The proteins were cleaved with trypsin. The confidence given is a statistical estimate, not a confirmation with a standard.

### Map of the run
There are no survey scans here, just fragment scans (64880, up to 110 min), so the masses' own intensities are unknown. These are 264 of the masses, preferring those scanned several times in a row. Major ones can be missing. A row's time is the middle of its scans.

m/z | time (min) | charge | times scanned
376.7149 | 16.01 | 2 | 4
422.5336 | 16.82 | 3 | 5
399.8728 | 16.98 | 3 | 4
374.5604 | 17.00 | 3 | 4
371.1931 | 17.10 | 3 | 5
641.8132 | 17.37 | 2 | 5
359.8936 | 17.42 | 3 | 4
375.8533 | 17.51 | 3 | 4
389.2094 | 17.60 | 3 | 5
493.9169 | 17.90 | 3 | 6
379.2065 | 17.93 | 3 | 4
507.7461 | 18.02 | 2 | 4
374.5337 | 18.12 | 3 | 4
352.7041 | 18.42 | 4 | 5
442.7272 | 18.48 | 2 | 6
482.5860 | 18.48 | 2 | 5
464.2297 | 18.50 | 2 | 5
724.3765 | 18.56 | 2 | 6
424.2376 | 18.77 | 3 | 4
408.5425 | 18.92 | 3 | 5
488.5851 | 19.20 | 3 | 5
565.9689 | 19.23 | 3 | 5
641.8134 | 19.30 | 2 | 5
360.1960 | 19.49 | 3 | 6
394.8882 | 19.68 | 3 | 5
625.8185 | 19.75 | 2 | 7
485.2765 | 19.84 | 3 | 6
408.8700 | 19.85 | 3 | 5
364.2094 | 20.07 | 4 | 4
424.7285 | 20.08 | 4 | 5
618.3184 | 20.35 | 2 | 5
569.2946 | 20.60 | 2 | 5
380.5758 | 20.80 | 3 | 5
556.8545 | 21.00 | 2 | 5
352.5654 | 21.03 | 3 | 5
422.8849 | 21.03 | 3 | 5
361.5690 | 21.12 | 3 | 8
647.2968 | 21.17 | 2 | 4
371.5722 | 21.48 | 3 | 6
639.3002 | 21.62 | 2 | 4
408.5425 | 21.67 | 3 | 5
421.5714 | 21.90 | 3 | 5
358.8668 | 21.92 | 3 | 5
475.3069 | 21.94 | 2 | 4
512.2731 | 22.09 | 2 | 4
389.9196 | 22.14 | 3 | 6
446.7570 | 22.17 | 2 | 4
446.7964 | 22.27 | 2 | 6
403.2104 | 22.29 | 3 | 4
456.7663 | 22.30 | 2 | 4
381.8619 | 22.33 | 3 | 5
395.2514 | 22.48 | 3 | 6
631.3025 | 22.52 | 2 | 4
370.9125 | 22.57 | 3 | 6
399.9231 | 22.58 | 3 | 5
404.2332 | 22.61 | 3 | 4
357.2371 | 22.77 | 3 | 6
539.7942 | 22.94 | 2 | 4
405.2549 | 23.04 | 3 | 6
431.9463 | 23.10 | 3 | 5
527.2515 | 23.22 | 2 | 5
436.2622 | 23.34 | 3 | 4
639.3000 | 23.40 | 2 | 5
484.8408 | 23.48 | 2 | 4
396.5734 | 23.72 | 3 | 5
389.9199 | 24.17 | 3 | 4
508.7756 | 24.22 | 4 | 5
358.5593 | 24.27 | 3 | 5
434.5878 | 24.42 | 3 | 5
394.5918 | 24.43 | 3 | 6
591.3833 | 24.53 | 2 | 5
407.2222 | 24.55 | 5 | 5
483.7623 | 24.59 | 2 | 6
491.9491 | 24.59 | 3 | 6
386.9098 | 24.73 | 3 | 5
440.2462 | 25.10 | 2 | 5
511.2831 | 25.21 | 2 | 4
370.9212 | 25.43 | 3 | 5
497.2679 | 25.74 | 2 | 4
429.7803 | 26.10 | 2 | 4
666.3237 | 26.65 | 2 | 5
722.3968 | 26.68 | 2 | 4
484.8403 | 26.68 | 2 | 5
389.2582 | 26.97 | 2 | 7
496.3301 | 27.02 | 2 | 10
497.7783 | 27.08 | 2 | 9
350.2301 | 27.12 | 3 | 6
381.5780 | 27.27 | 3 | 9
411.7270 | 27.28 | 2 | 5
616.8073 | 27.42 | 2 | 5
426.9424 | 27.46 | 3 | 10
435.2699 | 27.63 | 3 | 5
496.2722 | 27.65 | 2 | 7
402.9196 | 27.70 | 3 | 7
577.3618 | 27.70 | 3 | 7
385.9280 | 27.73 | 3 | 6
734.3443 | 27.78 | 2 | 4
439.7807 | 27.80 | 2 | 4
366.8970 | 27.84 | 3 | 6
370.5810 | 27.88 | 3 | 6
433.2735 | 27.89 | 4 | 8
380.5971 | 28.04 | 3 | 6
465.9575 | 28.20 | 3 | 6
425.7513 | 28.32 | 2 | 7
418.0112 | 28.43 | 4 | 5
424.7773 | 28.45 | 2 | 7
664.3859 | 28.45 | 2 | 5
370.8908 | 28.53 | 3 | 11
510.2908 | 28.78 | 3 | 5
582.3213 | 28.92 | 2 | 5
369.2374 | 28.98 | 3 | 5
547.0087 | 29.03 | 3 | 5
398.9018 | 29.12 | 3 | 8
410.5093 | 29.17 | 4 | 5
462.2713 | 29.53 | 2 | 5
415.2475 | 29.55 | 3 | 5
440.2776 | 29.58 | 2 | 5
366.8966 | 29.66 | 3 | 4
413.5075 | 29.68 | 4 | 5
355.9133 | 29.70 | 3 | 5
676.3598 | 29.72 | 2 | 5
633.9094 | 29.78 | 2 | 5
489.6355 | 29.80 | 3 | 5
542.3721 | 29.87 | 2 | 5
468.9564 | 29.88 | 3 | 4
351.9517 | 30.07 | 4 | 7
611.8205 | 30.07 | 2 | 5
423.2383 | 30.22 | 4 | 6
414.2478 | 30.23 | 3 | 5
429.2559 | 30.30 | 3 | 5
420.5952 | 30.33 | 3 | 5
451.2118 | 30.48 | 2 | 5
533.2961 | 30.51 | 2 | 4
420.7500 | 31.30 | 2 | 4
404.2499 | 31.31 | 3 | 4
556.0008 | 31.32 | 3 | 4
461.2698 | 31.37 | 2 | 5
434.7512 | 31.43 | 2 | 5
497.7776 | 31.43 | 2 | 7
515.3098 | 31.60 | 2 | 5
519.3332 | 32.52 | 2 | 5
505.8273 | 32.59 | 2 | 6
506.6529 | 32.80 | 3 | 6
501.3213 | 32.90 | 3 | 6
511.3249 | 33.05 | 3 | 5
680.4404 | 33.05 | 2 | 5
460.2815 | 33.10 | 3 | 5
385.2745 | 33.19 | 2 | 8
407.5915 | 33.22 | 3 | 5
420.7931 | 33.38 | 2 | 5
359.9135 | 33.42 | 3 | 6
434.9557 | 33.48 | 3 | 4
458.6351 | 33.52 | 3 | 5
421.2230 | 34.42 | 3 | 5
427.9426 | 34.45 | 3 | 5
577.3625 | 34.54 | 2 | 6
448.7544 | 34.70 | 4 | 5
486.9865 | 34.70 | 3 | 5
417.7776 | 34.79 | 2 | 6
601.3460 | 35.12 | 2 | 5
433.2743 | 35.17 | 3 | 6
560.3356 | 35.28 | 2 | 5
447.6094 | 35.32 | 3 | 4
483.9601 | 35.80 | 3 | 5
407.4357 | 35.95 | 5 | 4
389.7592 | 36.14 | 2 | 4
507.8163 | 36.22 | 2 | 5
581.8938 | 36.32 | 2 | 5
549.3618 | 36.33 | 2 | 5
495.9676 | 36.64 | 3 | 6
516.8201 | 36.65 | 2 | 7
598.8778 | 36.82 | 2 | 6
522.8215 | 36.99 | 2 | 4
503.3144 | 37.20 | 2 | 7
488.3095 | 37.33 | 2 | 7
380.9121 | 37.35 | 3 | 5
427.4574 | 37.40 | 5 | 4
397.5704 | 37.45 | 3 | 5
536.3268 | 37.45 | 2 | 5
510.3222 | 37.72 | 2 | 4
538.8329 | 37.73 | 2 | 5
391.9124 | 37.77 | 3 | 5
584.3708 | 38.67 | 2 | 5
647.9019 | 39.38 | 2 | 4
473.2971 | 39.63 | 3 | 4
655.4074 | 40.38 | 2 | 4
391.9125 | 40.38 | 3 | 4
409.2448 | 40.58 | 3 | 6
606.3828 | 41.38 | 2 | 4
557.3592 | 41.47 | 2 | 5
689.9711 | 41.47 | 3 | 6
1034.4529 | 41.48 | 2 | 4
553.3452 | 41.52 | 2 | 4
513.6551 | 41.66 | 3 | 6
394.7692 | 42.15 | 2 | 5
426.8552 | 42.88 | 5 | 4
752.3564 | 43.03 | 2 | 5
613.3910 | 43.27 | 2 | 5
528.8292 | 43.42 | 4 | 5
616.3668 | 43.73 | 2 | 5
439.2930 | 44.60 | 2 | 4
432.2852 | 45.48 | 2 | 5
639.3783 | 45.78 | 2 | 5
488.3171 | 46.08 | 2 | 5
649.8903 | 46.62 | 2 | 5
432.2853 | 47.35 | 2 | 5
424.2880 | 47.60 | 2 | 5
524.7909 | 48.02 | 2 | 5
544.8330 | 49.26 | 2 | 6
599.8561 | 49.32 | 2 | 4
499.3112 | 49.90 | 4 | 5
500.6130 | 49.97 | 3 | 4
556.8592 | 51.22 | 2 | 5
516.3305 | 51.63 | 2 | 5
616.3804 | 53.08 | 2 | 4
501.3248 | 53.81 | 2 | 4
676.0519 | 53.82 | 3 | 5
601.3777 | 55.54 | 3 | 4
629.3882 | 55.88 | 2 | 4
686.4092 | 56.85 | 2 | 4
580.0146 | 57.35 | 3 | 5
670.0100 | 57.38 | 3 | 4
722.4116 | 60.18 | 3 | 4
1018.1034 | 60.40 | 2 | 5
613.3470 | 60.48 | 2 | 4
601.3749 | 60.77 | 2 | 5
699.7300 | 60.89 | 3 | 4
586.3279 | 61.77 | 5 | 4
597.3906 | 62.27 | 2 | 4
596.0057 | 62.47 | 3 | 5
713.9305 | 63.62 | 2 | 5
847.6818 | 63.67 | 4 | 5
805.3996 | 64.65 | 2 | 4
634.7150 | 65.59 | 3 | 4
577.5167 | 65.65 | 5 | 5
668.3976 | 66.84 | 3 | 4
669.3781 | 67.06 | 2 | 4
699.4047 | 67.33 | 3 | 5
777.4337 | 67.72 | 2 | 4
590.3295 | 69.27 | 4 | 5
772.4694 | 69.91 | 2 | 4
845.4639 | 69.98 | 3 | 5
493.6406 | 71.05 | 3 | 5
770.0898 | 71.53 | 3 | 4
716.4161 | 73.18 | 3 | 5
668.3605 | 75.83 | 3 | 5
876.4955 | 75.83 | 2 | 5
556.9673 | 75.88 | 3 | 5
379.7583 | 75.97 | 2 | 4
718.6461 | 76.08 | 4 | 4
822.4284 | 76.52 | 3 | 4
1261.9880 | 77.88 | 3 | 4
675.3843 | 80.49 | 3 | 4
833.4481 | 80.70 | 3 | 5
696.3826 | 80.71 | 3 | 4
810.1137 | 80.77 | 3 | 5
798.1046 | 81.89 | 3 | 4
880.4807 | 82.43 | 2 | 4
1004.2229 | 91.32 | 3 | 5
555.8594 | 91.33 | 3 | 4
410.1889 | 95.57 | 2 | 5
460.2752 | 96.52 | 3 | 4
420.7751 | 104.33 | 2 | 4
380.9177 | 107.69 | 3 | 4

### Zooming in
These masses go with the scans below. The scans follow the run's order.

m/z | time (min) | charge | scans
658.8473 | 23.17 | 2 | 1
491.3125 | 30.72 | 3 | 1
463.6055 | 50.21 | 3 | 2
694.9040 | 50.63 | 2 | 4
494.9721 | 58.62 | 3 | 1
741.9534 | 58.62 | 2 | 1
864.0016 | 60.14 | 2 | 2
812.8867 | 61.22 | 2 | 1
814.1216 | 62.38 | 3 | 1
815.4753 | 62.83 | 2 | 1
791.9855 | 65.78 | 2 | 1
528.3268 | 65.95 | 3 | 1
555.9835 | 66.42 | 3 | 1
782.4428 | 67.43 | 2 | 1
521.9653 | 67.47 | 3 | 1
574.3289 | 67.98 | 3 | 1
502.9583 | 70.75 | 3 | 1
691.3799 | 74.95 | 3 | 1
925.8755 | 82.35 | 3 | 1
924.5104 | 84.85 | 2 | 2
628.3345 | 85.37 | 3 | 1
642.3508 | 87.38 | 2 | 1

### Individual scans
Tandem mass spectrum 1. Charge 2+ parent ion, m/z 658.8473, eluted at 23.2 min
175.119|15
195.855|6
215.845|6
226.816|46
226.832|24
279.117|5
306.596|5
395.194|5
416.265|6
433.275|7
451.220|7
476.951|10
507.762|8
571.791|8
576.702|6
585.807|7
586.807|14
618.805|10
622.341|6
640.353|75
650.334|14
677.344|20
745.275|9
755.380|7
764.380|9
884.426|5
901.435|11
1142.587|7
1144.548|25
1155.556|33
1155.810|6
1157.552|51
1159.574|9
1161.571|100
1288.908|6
Ions assigned: 175.119 [y1+ +R]; 416.265 [y3+ +LQ]; 640.353 [y5+ +SH]; 755.380 [y6+ +D]; 884.426 [y7+ +E]; 433.275 [b1+ +[+304.2071]-Q]; 677.344 [b3+ +ED]; 764.380 [b4+ +S]; 901.435 [b5+ +H]; 451.220 [b5++]; 507.762 [b6++ +L]; 1142.587 [b7+ +Q]; 571.791 [b7++]; 622.341 [y5-H2O+]; 650.334 [prec-NH3++]
Interpretation: [+304.2071]-QEDSHLQR (near certain)

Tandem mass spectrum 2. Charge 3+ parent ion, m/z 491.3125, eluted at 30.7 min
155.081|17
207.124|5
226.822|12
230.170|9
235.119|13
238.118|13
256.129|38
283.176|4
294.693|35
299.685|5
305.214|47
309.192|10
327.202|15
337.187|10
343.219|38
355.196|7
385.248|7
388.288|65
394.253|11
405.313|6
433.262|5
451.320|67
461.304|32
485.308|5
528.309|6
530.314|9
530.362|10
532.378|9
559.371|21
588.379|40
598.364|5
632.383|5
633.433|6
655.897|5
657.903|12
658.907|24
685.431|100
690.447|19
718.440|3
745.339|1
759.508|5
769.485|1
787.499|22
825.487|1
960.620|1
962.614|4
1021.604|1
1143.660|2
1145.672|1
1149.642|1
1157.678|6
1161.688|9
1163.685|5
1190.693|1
Ions assigned: none made
Interpretation: no peptide assigned

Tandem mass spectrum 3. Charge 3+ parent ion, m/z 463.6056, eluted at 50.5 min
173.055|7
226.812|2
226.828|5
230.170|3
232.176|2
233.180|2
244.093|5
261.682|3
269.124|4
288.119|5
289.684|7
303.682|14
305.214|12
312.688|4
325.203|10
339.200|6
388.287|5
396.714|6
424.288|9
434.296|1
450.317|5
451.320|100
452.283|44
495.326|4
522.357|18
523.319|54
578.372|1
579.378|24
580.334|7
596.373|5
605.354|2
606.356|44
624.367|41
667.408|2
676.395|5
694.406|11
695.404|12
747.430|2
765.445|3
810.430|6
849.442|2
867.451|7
Ions assigned: 451.320 [y1+ +K[+304.2071]]; 522.357 [y2+ +A]; 261.682 [y2++]; 579.378 [y3+ +G]; 694.406 [y4+ +D]; 765.445 [y5+ +A]; 452.283 [b1+ +[+304.2071]-F]; 523.319 [b2+ +A]; 624.367 [b3+ +T]; 695.404 [b4+ +A]; 810.430 [b5+ +D]; 867.451 [b6+ +G]; 434.296 [y1-NH3+]; 676.395 [y4-H2O+]; 747.430 [y5-H2O+]; 606.356 [b3-H2O+]; 849.442 [b6-H2O+]; 424.288 [a1+]; 495.326 [a2+]; 596.373 [a3+]; 667.408 [a4+]; 173.055 [int DG]; 244.093 [int ADG]; 288.119 [int TAD]; 305.214 [tag ion]
Interpretation: [+304.2071]-FATADGAK[+304.2071] (near certain)

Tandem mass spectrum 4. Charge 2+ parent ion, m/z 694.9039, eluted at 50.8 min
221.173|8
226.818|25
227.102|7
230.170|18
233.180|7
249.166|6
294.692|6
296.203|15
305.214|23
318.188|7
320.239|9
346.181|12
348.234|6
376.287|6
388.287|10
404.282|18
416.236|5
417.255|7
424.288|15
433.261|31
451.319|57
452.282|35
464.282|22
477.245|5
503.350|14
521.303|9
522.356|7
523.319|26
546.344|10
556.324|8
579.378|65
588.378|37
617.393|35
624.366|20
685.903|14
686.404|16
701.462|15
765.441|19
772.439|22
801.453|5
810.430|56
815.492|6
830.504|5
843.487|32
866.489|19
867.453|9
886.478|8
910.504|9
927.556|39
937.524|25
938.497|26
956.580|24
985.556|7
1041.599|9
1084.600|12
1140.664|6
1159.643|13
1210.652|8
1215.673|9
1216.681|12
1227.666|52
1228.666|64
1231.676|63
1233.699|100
Same neutral mass as scan 3, in a different charge state and at about the same time. Shared peaks include scan 3's b2+, b3+, b5+, b6+, y1+, y2+, y3+ and y5+.
Ions assigned: 451.319 [y1+ +K[+304.2071]]; 522.356 [y2+ +A]; 579.378 [y3+ +G]; 765.441 [y5+ +AD]; 866.489 [y6+ +T]; 937.524 [y7+ +A]; 452.282 [b1+ +[+304.2071]-F]; 523.319 [b2+ +A]; 624.366 [b3+ +T]; 810.430 [b5+ +AD]; 867.453 [b6+ +G]; 938.497 [b7+ +A]; 424.288 [a1+]; 685.903 [prec-H2O++]; 305.214 [tag ion]; 686.404 [prec-H2O++ isotope]
Interpretation: [+304.2071]-FATADGAK[+304.2071] (near certain)

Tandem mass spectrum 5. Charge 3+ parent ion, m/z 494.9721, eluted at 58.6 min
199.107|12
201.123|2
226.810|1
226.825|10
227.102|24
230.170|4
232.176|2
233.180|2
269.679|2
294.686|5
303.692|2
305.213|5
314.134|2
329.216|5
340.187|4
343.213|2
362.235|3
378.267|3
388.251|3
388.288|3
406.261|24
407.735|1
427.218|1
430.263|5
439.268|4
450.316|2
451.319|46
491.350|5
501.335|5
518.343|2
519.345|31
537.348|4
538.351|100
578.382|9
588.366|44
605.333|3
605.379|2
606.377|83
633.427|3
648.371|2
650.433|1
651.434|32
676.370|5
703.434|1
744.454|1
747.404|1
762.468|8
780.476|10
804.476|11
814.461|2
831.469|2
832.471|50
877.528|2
Ions assigned: 451.319 [y1+ +K[+304.2071]]; 538.351 [y2+ +S]; 269.679 [y2++]; 651.434 [y3+ +L]; 780.476 [y4+ +E]; 877.528 [y5+ +P]; 439.268 [y5++]; 406.261 [b1+ +[+304.2071]-T]; 519.345 [b2+ +L]; 606.377 [b3+ +S]; 703.434 [b4+ +P]; 832.471 [b5+ +E]; 633.427 [y3-H2O+]; 762.468 [y4-H2O+]; 430.263 [y5-H2O++]; 501.335 [b2-H2O+]; 588.366 [b3-H2O+]; 814.461 [b5-H2O+]; 378.267 [a1+]; 491.350 [a2+]; 578.382 [a3+]; 804.476 [a5+]; 199.107 [int PE-CO]; 201.123 [int LS]; 227.102 [int PE]; 314.134 [int SPE]; 340.187 [int PEL]; 427.218 [int LSPE]; 305.213 [tag ion]
Interpretation: [+304.2071]-TLSPELSK[+304.2071] (near certain)

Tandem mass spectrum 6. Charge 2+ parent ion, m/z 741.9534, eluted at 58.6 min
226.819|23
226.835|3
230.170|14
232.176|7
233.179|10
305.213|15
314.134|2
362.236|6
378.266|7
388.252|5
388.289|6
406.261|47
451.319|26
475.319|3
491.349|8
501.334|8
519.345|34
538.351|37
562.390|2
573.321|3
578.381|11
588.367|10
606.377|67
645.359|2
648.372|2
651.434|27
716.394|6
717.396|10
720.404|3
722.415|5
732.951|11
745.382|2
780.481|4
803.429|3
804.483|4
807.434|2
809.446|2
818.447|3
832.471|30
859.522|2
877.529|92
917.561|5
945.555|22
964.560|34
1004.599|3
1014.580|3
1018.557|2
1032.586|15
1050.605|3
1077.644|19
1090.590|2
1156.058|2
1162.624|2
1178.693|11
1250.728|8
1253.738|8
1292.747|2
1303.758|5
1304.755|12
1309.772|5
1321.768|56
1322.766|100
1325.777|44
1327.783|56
Same neutral mass as scan 5, in a different charge state and at about the same time. Recurring here: that scan's b2+, b3+, b5+, y1+, y2+, y3+, y4+ and y5+.
Ions assigned: 451.319 [y1+ +K[+304.2071]]; 538.351 [y2+ +S]; 651.434 [y3+ +L]; 780.481 [y4+ +E]; 877.529 [y5+ +P]; 964.560 [y6+ +S]; 1077.644 [y7+ +L]; 406.261 [b1+ +[+304.2071]-T]; 519.345 [b2+ +L]; 606.377 [b3+ +S]; 832.471 [b5+ +PE]; 945.555 [b6+ +L]; 1032.586 [b7+ +S]; 859.522 [y5-H2O+]; 501.334 [b2-H2O+]; 588.367 [b3-H2O+]; 1014.580 [b7-H2O+]; 378.266 [a1+]; 491.349 [a2+]; 578.381 [a3+]; 917.561 [a6+]; 1004.599 [a7+]; 732.951 [prec-H2O++]; 314.134 [int SPE]; 305.213 [tag ion]
Interpretation: [+304.2071]-TLSPELSK[+304.2071] (near certain)

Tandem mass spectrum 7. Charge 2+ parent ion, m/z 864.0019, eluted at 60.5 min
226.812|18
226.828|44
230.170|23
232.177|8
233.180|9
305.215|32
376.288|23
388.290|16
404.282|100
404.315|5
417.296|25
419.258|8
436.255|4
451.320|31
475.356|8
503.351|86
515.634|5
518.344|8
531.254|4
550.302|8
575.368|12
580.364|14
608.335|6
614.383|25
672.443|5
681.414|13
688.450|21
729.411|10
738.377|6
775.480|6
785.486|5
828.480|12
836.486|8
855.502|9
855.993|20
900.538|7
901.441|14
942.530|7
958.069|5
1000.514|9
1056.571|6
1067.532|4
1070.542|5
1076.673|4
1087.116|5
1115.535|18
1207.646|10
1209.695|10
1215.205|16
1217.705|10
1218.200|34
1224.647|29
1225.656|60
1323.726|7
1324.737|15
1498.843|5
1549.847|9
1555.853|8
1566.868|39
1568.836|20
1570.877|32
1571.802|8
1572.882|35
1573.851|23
Ions assigned: 451.320 [y1+ +K[+304.2071]]; 580.364 [y2+ +E]; 681.414 [y3+ +T]; 828.480 [y4+ +F]; 942.530 [y5+ +N]; 1056.571 [y6+ +N]; 1224.647 [y8+ +PA]; 1323.726 [y9+ +V]; 404.282 [b1+ +[+304.2071]-V]; 503.351 [b2+ +V]; 785.486 [b5+ +PAN]; 1207.646 [y8-NH3+]; 376.288 [a1+]; 475.356 [a2+]; 855.502 [prec-NH3++]; 305.215 [tag ion]
Interpretation: [+304.2071]-VVPANNFTEK[+304.2071] (near certain)
Probably co-isolated: [+304.2071]-NMSTYVDYK[+304.2071]/2 at m/z 864.96, with 550.302 [b2+]; 614.383 [y2+]; 729.411 [y3+]; 738.377 [b4+]; 901.441 [b5+]; 1000.514 [b6+]; 1115.535 [b7+]

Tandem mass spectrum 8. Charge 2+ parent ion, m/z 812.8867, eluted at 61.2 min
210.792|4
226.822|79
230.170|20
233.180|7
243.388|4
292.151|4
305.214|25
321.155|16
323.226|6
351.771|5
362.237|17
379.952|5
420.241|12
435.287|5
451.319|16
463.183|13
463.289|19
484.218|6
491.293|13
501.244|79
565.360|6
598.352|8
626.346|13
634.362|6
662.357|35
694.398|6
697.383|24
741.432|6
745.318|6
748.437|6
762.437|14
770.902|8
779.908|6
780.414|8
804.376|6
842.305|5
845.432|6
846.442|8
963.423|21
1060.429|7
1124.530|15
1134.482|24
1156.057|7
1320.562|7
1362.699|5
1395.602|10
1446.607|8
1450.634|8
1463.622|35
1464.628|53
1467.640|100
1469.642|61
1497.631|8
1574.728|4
Ions assigned: 501.244 [y3+ +YYR]; 963.423 [y7+]; 1134.482 [y9+ +GN]; 491.293 [b1+ +[+304.2071]-W]; 662.357 [b3+ +GN]; 846.442 [b5+ +PS]; 1124.530 [b7+ +YD]; 321.155 [y2-NH3+]; 484.218 [y3-NH3+]; 1060.429 [y8-NH3+]; 634.362 [a3+]; 804.376 [prec-NH3++]; 463.183 [int PSYD]; 305.214 [tag ion]
Interpretation: [+304.2071]-WGNPSYDYYR (near certain)

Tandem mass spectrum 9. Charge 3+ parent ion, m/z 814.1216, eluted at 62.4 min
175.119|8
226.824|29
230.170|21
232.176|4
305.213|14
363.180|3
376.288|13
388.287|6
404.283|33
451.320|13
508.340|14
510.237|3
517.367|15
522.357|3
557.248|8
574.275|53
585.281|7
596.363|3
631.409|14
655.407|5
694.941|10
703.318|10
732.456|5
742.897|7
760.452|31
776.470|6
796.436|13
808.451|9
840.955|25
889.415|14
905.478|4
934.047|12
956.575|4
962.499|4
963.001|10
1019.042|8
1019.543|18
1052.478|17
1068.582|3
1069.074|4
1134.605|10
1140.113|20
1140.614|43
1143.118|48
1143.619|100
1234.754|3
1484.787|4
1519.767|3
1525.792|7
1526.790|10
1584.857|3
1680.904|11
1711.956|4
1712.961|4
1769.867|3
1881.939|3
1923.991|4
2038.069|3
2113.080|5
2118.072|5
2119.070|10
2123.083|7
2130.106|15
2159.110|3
Ions assigned: 175.119 [y1+ +R]; 363.180 [y3+ +GM]; 574.275 [y5+ +PN]; 703.318 [y6+ +E]; 889.415 [y8+ +SV]; 1052.478 [y9+ +Y]; 1484.787 [y10+ +K[+304.2071]]; 742.897 [y10++]; 1680.904 [y12+ +PV]; 840.955 [y12++]; 905.478 [y13++ +E]; 1923.991 [y14+ +N]; 962.499 [y14++]; 1019.042 [y15++ +I]; 404.283 [b1+ +[+304.2071]-V]; 517.367 [b2+ +I]; 631.409 [b3+ +N]; 760.452 [b4+ +E]; 956.575 [b6+ +PV]; 694.941 [b7++ +K[+304.2071]]; 776.470 [b8++ +Y]; 934.047 [b11++ +SVE]; 557.248 [y5-NH3+]; 376.288 [a1+]; 732.456 [a4+]; 808.451 [prec-NH3+++]; 305.213 [tag ion]; 1019.543 [y15++ isotope]
Interpretation: [+304.2071]-VINEPVK[+304.2071]YSVEPNGMR (near certain)

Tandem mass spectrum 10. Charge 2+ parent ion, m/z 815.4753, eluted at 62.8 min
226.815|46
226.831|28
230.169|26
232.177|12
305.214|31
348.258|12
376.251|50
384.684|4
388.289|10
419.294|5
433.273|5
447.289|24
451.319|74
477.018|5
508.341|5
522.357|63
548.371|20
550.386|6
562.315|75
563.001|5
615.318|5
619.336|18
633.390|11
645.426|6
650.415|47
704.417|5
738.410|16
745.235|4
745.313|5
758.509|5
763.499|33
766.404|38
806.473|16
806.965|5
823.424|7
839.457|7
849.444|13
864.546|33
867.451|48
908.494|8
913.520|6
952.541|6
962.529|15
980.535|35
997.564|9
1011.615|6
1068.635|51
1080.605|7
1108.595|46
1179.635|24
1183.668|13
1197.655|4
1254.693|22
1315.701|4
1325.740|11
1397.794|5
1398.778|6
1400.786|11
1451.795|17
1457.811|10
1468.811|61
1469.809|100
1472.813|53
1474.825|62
Ions assigned: 451.319 [y1+ +K[+304.2071]]; 522.357 [y2+ +A]; 650.415 [y3+ +Q]; 763.499 [y4+ +L]; 864.546 [y5+ +T]; 1011.615 [y6+ +F]; 1068.635 [y7+ +G]; 1183.668 [y8+ +D]; 1254.693 [y9+ +A]; 376.251 [b1+ +[+304.2071]-A]; 447.289 [b2+ +A]; 562.315 [b3+ +D]; 619.336 [b4+ +G]; 766.404 [b5+ +F]; 867.451 [b6+ +T]; 980.535 [b7+ +L]; 1108.595 [b8+ +Q]; 1179.635 [b9+ +A]; 633.390 [y3-NH3+]; 849.444 [b6-H2O+]; 962.529 [b7-H2O+]; 348.258 [a1+]; 419.294 [a2+]; 738.410 [a5+]; 839.457 [a6+]; 952.541 [a7+]; 1080.605 [a8+]; 806.473 [prec-H2O++]; 806.965 [prec-NH3++]; 305.214 [tag ion]
Interpretation: [+304.2071]-AADGFTLQAK[+304.2071] (near certain)

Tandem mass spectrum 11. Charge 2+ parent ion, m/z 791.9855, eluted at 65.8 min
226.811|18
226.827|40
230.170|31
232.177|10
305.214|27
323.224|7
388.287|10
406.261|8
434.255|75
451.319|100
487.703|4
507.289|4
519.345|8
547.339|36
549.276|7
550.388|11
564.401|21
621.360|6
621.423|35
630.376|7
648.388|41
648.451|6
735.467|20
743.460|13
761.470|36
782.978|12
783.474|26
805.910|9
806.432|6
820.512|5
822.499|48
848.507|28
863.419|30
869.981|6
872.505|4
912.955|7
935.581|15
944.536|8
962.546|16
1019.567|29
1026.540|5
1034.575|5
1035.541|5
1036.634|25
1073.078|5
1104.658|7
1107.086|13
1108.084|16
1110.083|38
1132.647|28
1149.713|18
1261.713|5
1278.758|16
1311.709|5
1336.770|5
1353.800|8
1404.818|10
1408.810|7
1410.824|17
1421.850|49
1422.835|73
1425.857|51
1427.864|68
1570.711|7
Ions assigned: 451.319 [y1+ +K[+304.2071]]; 564.401 [y2+ +L]; 621.423 [y3+ +G]; 735.467 [y4+ +N]; 822.499 [y5+ +S]; 935.581 [y6+ +L]; 1036.634 [y7+ +T]; 1149.713 [y8+ +I]; 434.255 [b1+ +[+304.2071]-E]; 547.339 [b2+ +I]; 648.388 [b3+ +T]; 761.470 [b4+ +L]; 848.507 [b5+ +S]; 962.546 [b6+ +N]; 1019.567 [b7+ +G]; 1132.647 [b8+ +L]; 630.376 [b3-H2O+]; 743.460 [b4-H2O+]; 944.536 [b6-H2O+]; 406.261 [a1+]; 519.345 [a2+]; 820.512 [a5+]; 1104.658 [a8+]; 782.978 [prec-H2O++]; 783.474 [prec-NH3++]; 305.214 [tag ion]
Interpretation: [+304.2071]-EITLSNGLK[+304.2071] (near certain)

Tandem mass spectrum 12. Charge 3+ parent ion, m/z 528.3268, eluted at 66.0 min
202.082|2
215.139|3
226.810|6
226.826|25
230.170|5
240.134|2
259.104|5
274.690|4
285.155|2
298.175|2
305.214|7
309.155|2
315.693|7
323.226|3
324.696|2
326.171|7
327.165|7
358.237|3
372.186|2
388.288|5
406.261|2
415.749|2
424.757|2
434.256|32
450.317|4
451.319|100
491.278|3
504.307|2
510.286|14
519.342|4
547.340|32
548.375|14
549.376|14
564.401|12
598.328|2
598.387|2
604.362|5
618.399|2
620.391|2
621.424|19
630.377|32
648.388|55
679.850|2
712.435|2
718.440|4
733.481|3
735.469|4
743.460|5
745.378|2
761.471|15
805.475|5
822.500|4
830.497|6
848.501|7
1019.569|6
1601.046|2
Same neutral mass as scan 11, in a different charge state and at about the same time. Shared peaks include that scan's b4+, b5+, b7+, y1+, y2+, y3+, y4+ and y5+.
Ions assigned: 451.319 [y1+ +K[+304.2071]]; 564.401 [y2+ +L]; 621.424 [y3+ +G]; 735.469 [y4+ +N]; 822.500 [y5+ +S]; 434.256 [b1+ +[+304.2071]-E]; 547.340 [b2+ +I]; 648.388 [b3+ +T]; 761.471 [b4+ +L]; 848.501 [b5+ +S]; 1019.569 [b7+ +NG]; 718.440 [y4-NH3+]; 805.475 [y5-NH3+]; 630.377 [b3-H2O+]; 743.460 [b4-H2O+]; 830.497 [b5-H2O+]; 406.261 [a1+]; 519.342 [a2+]; 620.391 [a3+]; 733.481 [a4+]; 202.082 [int SN]; 215.139 [int IT]; 259.104 [int SNG]; 285.155 [int NGL]; 372.186 [int LSNG]; 305.214 [tag ion]
Interpretation: [+304.2071]-EITLSNGLK[+304.2071] (near certain)

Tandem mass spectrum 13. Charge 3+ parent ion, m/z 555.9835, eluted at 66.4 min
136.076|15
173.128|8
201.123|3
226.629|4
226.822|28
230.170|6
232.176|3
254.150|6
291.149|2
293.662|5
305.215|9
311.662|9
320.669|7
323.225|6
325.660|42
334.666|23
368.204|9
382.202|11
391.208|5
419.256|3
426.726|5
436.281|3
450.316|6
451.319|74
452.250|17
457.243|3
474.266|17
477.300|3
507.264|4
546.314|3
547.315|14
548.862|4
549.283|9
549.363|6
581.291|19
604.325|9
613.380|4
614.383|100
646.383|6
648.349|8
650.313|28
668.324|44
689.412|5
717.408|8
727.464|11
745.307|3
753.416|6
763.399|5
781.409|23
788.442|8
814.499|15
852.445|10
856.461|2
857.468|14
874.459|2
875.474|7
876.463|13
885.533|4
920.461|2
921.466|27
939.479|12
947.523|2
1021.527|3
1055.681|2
Ions assigned: 451.319 [y1+ +K[+304.2071]]; 614.383 [y2+ +Y]; 727.464 [y3+ +L]; 814.499 [y4+ +S]; 885.533 [y5+ +A]; 452.250 [b1+ +[+304.2071]-M[+15.9949]]; 581.291 [b2+ +E]; 668.324 [b3+ +S]; 781.409 [b4+ +L]; 852.445 [b5+ +A]; 939.479 [b6+ +S]; 604.325 [b3-CH4SO+]; 650.313 [b3-H2O+]; 717.408 [b4-CH4SO+]; 763.399 [b4-H2O+]; 788.442 [b5-CH4SO+]; 875.474 [b6-CH4SO+]; 921.466 [b6-H2O+]; 753.416 [a4+]; 173.128 [int SL-CO]; 201.123 [int SL]; 136.076 [immonium Y]; 305.215 [tag ion]
Interpretation: [+304.2071]-M[+15.9949]ESLASLYK[+304.2071] (near certain)

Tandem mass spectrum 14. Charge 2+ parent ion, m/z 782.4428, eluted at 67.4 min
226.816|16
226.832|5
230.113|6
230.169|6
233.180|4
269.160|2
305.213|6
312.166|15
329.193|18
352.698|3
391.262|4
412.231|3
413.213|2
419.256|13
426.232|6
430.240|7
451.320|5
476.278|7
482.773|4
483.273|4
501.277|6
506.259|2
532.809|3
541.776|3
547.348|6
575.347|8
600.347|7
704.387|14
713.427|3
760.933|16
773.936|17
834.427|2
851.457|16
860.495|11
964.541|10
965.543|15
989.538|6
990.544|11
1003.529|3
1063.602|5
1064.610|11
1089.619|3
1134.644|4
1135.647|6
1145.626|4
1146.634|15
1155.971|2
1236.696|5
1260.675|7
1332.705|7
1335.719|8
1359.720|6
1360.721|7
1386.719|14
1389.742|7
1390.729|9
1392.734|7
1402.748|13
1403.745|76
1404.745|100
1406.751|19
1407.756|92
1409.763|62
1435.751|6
Ions assigned: 329.193 [y3+ +PGR]; 430.240 [y4+ +T]; 501.277 [y5+ +A]; 600.347 [y6+ +V]; 713.427 [y7+ +I]; 860.495 [y8+ +F]; 989.538 [y9+ +E]; 1145.626 [y11+ +GV]; 419.256 [b1+ +[+304.2071]-N]; 476.278 [b2+ +G]; 575.347 [b3+ +V]; 704.387 [b4+ +E]; 851.457 [b5+ +F]; 964.541 [b6+ +I]; 1063.602 [b7+ +V]; 1134.644 [b8+ +A]; 312.166 [y3-NH3+]; 412.231 [y4-H2O+]; 413.213 [y4-NH3+]; 834.427 [b5-NH3+]; 391.262 [a1+]; 547.348 [a3+]; 773.936 [prec-NH3++]; 305.213 [tag ion]
Interpretation: [+304.2071]-NGVEFIVATPGR (near certain)

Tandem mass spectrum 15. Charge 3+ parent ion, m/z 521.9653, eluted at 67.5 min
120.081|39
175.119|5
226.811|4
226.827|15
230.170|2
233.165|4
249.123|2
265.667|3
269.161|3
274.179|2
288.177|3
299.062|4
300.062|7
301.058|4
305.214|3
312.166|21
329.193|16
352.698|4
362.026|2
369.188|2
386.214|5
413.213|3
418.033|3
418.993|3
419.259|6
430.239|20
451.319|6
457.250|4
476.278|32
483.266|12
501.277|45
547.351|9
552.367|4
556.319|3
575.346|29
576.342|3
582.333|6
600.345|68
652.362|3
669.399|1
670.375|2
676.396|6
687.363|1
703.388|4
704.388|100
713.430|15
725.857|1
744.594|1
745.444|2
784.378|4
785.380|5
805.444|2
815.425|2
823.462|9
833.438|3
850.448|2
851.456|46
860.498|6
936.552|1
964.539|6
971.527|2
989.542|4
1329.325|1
Same neutral mass as scan 14, in a different charge state and at about the same time. Shared peaks include scan 14's b6+, y3+, y4+, y5+, y6+, y7+, y8+ and y9+.
Ions assigned: 175.119 [y1+ +R]; 329.193 [y3+ +PG]; 430.239 [y4+ +T]; 501.277 [y5+ +A]; 600.345 [y6+ +V]; 713.430 [y7+ +I]; 860.498 [y8+ +F]; 989.542 [y9+ +E]; 419.259 [b1+ +[+304.2071]-N]; 476.278 [b2+ +G]; 575.346 [b3+ +V]; 704.388 [b4+ +E]; 851.456 [b5+ +F]; 964.539 [b6+ +I]; 312.166 [y3-NH3+]; 413.213 [y4-NH3+]; 483.266 [y5-H2O+]; 582.333 [y6-H2O+]; 971.527 [y9-H2O+]; 687.363 [b4-NH3+]; 547.351 [a3+]; 676.396 [a4+]; 823.462 [a5+]; 936.552 [a6+]; 120.081 [immonium F]; 305.214 [tag ion]
Interpretation: [+304.2071]-NGVEFIVATPGR (near certain)

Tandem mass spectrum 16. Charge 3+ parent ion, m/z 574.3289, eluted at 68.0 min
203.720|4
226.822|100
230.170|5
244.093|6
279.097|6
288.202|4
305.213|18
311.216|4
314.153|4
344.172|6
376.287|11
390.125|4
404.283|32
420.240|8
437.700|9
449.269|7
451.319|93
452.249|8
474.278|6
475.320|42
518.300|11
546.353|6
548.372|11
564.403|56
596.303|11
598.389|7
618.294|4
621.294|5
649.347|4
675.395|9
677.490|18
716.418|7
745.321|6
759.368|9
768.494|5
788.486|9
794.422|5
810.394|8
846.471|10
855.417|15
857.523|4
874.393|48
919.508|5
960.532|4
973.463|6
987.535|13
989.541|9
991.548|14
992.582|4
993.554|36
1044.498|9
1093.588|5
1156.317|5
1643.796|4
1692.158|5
Ions assigned: 451.319 [y1+ +K[+304.2071]]; 564.403 [y2+ +I]; 677.490 [y3+ +L]; 452.249 [b1+ +[+304.2071]-M[+15.9949]]; 596.303 [b3+ +SG]; 759.368 [b4+ +Y]; 874.393 [b5+ +D]; 973.463 [b6+ +V]; 1044.498 [b7+ +A]; 810.394 [b5-CH4SO+]; 1093.588 [b8-CH4SO+]; 305.213 [tag ion]
Interpretation: [+304.2071]-M[+15.9949]SGYDVALIK[+304.2071] (near certain)

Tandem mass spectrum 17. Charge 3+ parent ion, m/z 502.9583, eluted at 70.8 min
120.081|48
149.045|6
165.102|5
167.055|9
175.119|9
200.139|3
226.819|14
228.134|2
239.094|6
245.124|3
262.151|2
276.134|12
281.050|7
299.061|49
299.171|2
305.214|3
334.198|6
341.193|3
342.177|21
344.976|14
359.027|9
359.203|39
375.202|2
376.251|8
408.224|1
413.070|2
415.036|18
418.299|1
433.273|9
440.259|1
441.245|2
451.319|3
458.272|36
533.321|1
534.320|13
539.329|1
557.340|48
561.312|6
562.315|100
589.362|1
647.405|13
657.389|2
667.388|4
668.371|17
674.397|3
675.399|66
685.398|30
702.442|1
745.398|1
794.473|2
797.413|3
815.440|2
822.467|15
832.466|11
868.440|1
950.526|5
Ions assigned: 175.119 [y1+ +R]; 262.151 [y2+ +S]; 359.203 [y3+ +P]; 458.272 [y4+ +V]; 557.340 [y5+ +V]; 685.398 [y6+ +Q]; 832.466 [y7+ +F]; 376.251 [b1+ +[+304.2071]-A]; 433.273 [b2+ +G]; 562.315 [b3+ +E]; 675.399 [b4+ +I]; 822.467 [b5+ +F]; 950.526 [b6+ +Q]; 245.124 [y2-NH3+]; 341.193 [y3-H2O+]; 342.177 [y3-NH3+]; 440.259 [y4-H2O+]; 441.245 [y4-NH3+]; 539.329 [y5-H2O+]; 667.388 [y6-H2O+]; 668.371 [y6-NH3+]; 334.198 [y6-H2O++]; 815.440 [y7-NH3+]; 408.224 [y7-NH3++]; 657.389 [b4-H2O+]; 534.320 [a3+]; 647.405 [a4+]; 794.473 [a5+]; 200.139 [int QV-CO]; 228.134 [int QV]; 276.134 [int FQ]; 375.202 [int FQV]; 120.081 [immonium F]; 305.214 [tag ion]
Interpretation: [+304.2071]-AGEIFQVVPSR (near certain)

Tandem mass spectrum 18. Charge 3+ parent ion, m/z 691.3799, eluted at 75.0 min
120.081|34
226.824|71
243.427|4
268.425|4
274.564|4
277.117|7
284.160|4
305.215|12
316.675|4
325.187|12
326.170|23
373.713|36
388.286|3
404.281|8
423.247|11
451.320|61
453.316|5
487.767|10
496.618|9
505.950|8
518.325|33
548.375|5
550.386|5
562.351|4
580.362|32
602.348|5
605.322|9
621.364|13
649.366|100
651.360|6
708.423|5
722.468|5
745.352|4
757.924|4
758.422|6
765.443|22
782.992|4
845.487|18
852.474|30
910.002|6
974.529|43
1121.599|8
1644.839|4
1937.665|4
Ions assigned: 451.320 [y1+ +K[+304.2071]]; 580.362 [y2+ +E]; 708.423 [y3+ +Q]; 765.443 [y4+ +G]; 852.474 [y5+ +S]; 404.281 [b1+ +[+304.2071]-V]; 518.325 [b2+ +N]; 649.366 [b3+ +M]; 845.487 [b5+ +PV]; 974.529 [b6+ +E]; 1121.599 [b7+ +F]; 562.351 [y2-H2O+]; 605.322 [y8-H2O++]; 277.117 [int EF]; 326.170 [int PVE]; 120.081 [immonium F]; 305.215 [tag ion]
Interpretation: [+304.2071]-VNMPVEFVSGQEK[+304.2071] (near certain)

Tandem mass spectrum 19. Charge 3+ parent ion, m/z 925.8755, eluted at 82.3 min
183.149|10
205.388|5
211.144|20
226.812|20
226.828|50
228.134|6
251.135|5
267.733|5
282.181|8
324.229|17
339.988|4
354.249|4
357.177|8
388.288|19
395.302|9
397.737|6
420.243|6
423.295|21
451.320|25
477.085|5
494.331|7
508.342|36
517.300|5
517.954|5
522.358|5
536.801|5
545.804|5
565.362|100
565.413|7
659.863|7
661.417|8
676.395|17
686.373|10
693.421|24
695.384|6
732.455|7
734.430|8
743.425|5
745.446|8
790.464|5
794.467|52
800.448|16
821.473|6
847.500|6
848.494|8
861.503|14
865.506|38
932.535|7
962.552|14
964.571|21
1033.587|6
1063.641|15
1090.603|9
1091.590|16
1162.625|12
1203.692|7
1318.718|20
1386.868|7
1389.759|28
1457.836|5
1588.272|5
Ions assigned: 451.320 [y1+ +K[+304.2071]]; 508.342 [y2+ +G]; 565.362 [y3+ +G]; 693.421 [y4+ +Q]; 794.467 [y5+ +T]; 397.737 [y5++]; 865.506 [y6+ +A]; 964.571 [y7+ +V]; 1063.641 [y8+ +V]; 1386.868 [y11+ +PLI]; 228.134 [b3+ +GAV]; 357.177 [b4+ +E]; 1090.603 [b8+]; 545.804 [b8++]; 1203.692 [b9+ +L]; 1318.718 [b10+ +D]; 659.863 [b10++]; 1389.759 [b11+ +A]; 695.384 [b11++]; 800.448 [b13++ +PL]; 676.395 [y4-NH3+]; 847.500 [y6-H2O+]; 536.801 [b8-H2O++]; 686.373 [b11-H2O++]; 1033.587 [b18-NH3++]; 183.149 [int PL-CO]; 211.144 [int PL]; 282.181 [int APL]; 324.229 [int PLI]; 423.295 [int PLIV]; 661.417 [int K[+304.2071]LD]; 732.455 [int K[+304.2071]LDA]; 790.464 [int EK[+304.2071]LD]
Interpretation: GAVETAEK[+304.2071]LDAPLIVVATQGGK[+304.2071] (near certain)

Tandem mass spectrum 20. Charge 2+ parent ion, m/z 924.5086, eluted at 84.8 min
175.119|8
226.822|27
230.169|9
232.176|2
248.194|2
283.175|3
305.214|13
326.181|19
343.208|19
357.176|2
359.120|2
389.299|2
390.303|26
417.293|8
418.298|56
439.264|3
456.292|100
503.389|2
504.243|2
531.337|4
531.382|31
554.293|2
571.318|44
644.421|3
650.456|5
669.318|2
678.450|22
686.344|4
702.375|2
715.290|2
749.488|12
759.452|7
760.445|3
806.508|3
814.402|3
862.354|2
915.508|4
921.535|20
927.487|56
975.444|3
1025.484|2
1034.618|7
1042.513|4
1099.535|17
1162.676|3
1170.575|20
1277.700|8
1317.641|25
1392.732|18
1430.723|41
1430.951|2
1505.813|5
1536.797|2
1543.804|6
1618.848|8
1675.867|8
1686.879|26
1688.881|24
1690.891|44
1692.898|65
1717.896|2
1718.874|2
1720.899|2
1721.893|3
Ions assigned: 175.119 [y1+ +R]; 343.208 [y3+ +PA]; 456.292 [y4+ +L]; 571.318 [y5+ +D]; 686.344 [y6+ +D]; 814.402 [y7+ +Q]; 927.487 [y8+ +L]; 1042.513 [y9+ +D]; 1099.535 [y10+ +G]; 1170.575 [y11+ +A]; 1317.641 [y12+ +F]; 1430.723 [y13+ +L]; 418.298 [b1+ +[+304.2071]-I]; 531.382 [b2+ +L]; 678.450 [b3+ +F]; 749.488 [b4+ +A]; 806.508 [b5+ +G]; 921.535 [b6+ +D]; 1034.618 [b7+ +L]; 1162.676 [b8+ +Q]; 1277.700 [b9+ +D]; 1392.732 [b10+ +D]; 1505.813 [b11+ +L]; 326.181 [y3-NH3+]; 439.264 [y4-NH3+]; 554.293 [y5-NH3+]; 669.318 [y6-NH3+]; 1025.484 [y9-NH3+]; 390.303 [a1+]; 503.389 [a2+]; 650.456 [a3+]; 915.508 [prec-H2O++]; 357.176 [int DLQ]; 359.120 [int QDD]; 305.214 [tag ion]
Interpretation: [+304.2071]-ILFAGDLQDDLPAR (near certain)

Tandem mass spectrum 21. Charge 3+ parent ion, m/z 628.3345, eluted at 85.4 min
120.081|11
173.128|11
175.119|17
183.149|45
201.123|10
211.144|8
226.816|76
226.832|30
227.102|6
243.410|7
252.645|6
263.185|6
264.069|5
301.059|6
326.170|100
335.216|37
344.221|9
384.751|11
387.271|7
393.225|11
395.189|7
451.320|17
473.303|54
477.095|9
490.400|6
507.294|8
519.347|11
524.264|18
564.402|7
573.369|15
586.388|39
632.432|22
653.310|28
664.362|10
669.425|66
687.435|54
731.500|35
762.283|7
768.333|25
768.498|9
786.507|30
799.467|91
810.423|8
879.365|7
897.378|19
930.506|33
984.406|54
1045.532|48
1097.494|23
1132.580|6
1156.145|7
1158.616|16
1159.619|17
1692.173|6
Ions assigned: 175.119 [y1+ +R]; 393.225 [y3+ +AF]; 524.264 [y4+ +M]; 653.310 [y5+ +E]; 768.333 [y6+ +D]; 897.378 [y7+ +E]; 984.406 [y8+ +S]; 1097.494 [y9+ +L]; 473.303 [b2+ +[+304.2071]-PA]; 586.388 [b3+ +L]; 687.435 [b4+ +T]; 786.507 [b5+ +V]; 879.365 [y7-H2O+]; 669.425 [b4-H2O+]; 768.498 [b5-H2O+]; 120.081 [immonium F]
Interpretation: [+304.2071]-PALTVLSEDEMAFR (near certain)

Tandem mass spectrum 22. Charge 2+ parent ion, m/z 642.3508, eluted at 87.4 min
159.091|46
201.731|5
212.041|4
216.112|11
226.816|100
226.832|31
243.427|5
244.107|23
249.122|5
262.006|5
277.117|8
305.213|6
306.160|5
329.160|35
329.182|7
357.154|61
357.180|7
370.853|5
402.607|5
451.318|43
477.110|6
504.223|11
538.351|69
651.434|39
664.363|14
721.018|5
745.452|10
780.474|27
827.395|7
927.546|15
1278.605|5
Ions assigned: 451.318 [y1+ +K[+304.2071]]; 538.351 [y2+ +S]; 651.434 [y3+ +L]; 780.474 [y4+ +E]; 927.546 [y5+ +F]; 357.154 [b3+ +[+42.0106]-AGW]; 504.223 [b4+ +F]; 329.160 [a3+]; 216.112 [int GW-CO]; 244.107 [int GW]; 249.122 [int FE-CO]; 277.117 [int FE]; 159.091 [immonium W]; 305.213 [tag ion]
Interpretation: [+42.0106]-AGWFELSK[+304.2071] (near certain)

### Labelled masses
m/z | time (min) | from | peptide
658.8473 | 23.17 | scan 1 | [+304.2071]-QEDSHLQR
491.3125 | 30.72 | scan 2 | no label
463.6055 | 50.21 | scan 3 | [+304.2071]-FATADGAK[+304.2071]
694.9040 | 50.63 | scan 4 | [+304.2071]-FATADGAK[+304.2071]
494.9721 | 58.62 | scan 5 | [+304.2071]-TLSPELSK[+304.2071]
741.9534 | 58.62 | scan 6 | [+304.2071]-TLSPELSK[+304.2071]
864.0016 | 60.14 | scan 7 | [+304.2071]-VVPANNFTEK[+304.2071]
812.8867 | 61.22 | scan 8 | [+304.2071]-WGNPSYDYYR
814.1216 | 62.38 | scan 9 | [+304.2071]-VINEPVK[+304.2071]YSVEPNGMR
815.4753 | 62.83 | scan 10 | [+304.2071]-AADGFTLQAK[+304.2071]
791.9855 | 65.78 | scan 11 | [+304.2071]-EITLSNGLK[+304.2071]
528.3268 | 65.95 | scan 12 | [+304.2071]-EITLSNGLK[+304.2071]
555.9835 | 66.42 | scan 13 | [+304.2071]-M[+15.9949]ESLASLYK[+304.2071]
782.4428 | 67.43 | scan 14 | [+304.2071]-NGVEFIVATPGR
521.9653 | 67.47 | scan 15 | [+304.2071]-NGVEFIVATPGR
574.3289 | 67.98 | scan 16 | [+304.2071]-M[+15.9949]SGYDVALIK[+304.2071]
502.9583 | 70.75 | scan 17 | [+304.2071]-AGEIFQVVPSR
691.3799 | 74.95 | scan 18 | [+304.2071]-VNMPVEFVSGQEK[+304.2071]
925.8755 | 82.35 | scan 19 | GAVETAEK[+304.2071]LDAPLIVVATQGGK[+304.2071]
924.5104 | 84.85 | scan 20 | [+304.2071]-ILFAGDLQDDLPAR
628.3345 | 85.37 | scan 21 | [+304.2071]-PALTVLSEDEMAFR
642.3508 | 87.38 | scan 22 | [+42.0106]-AGWFELSK[+304.2071]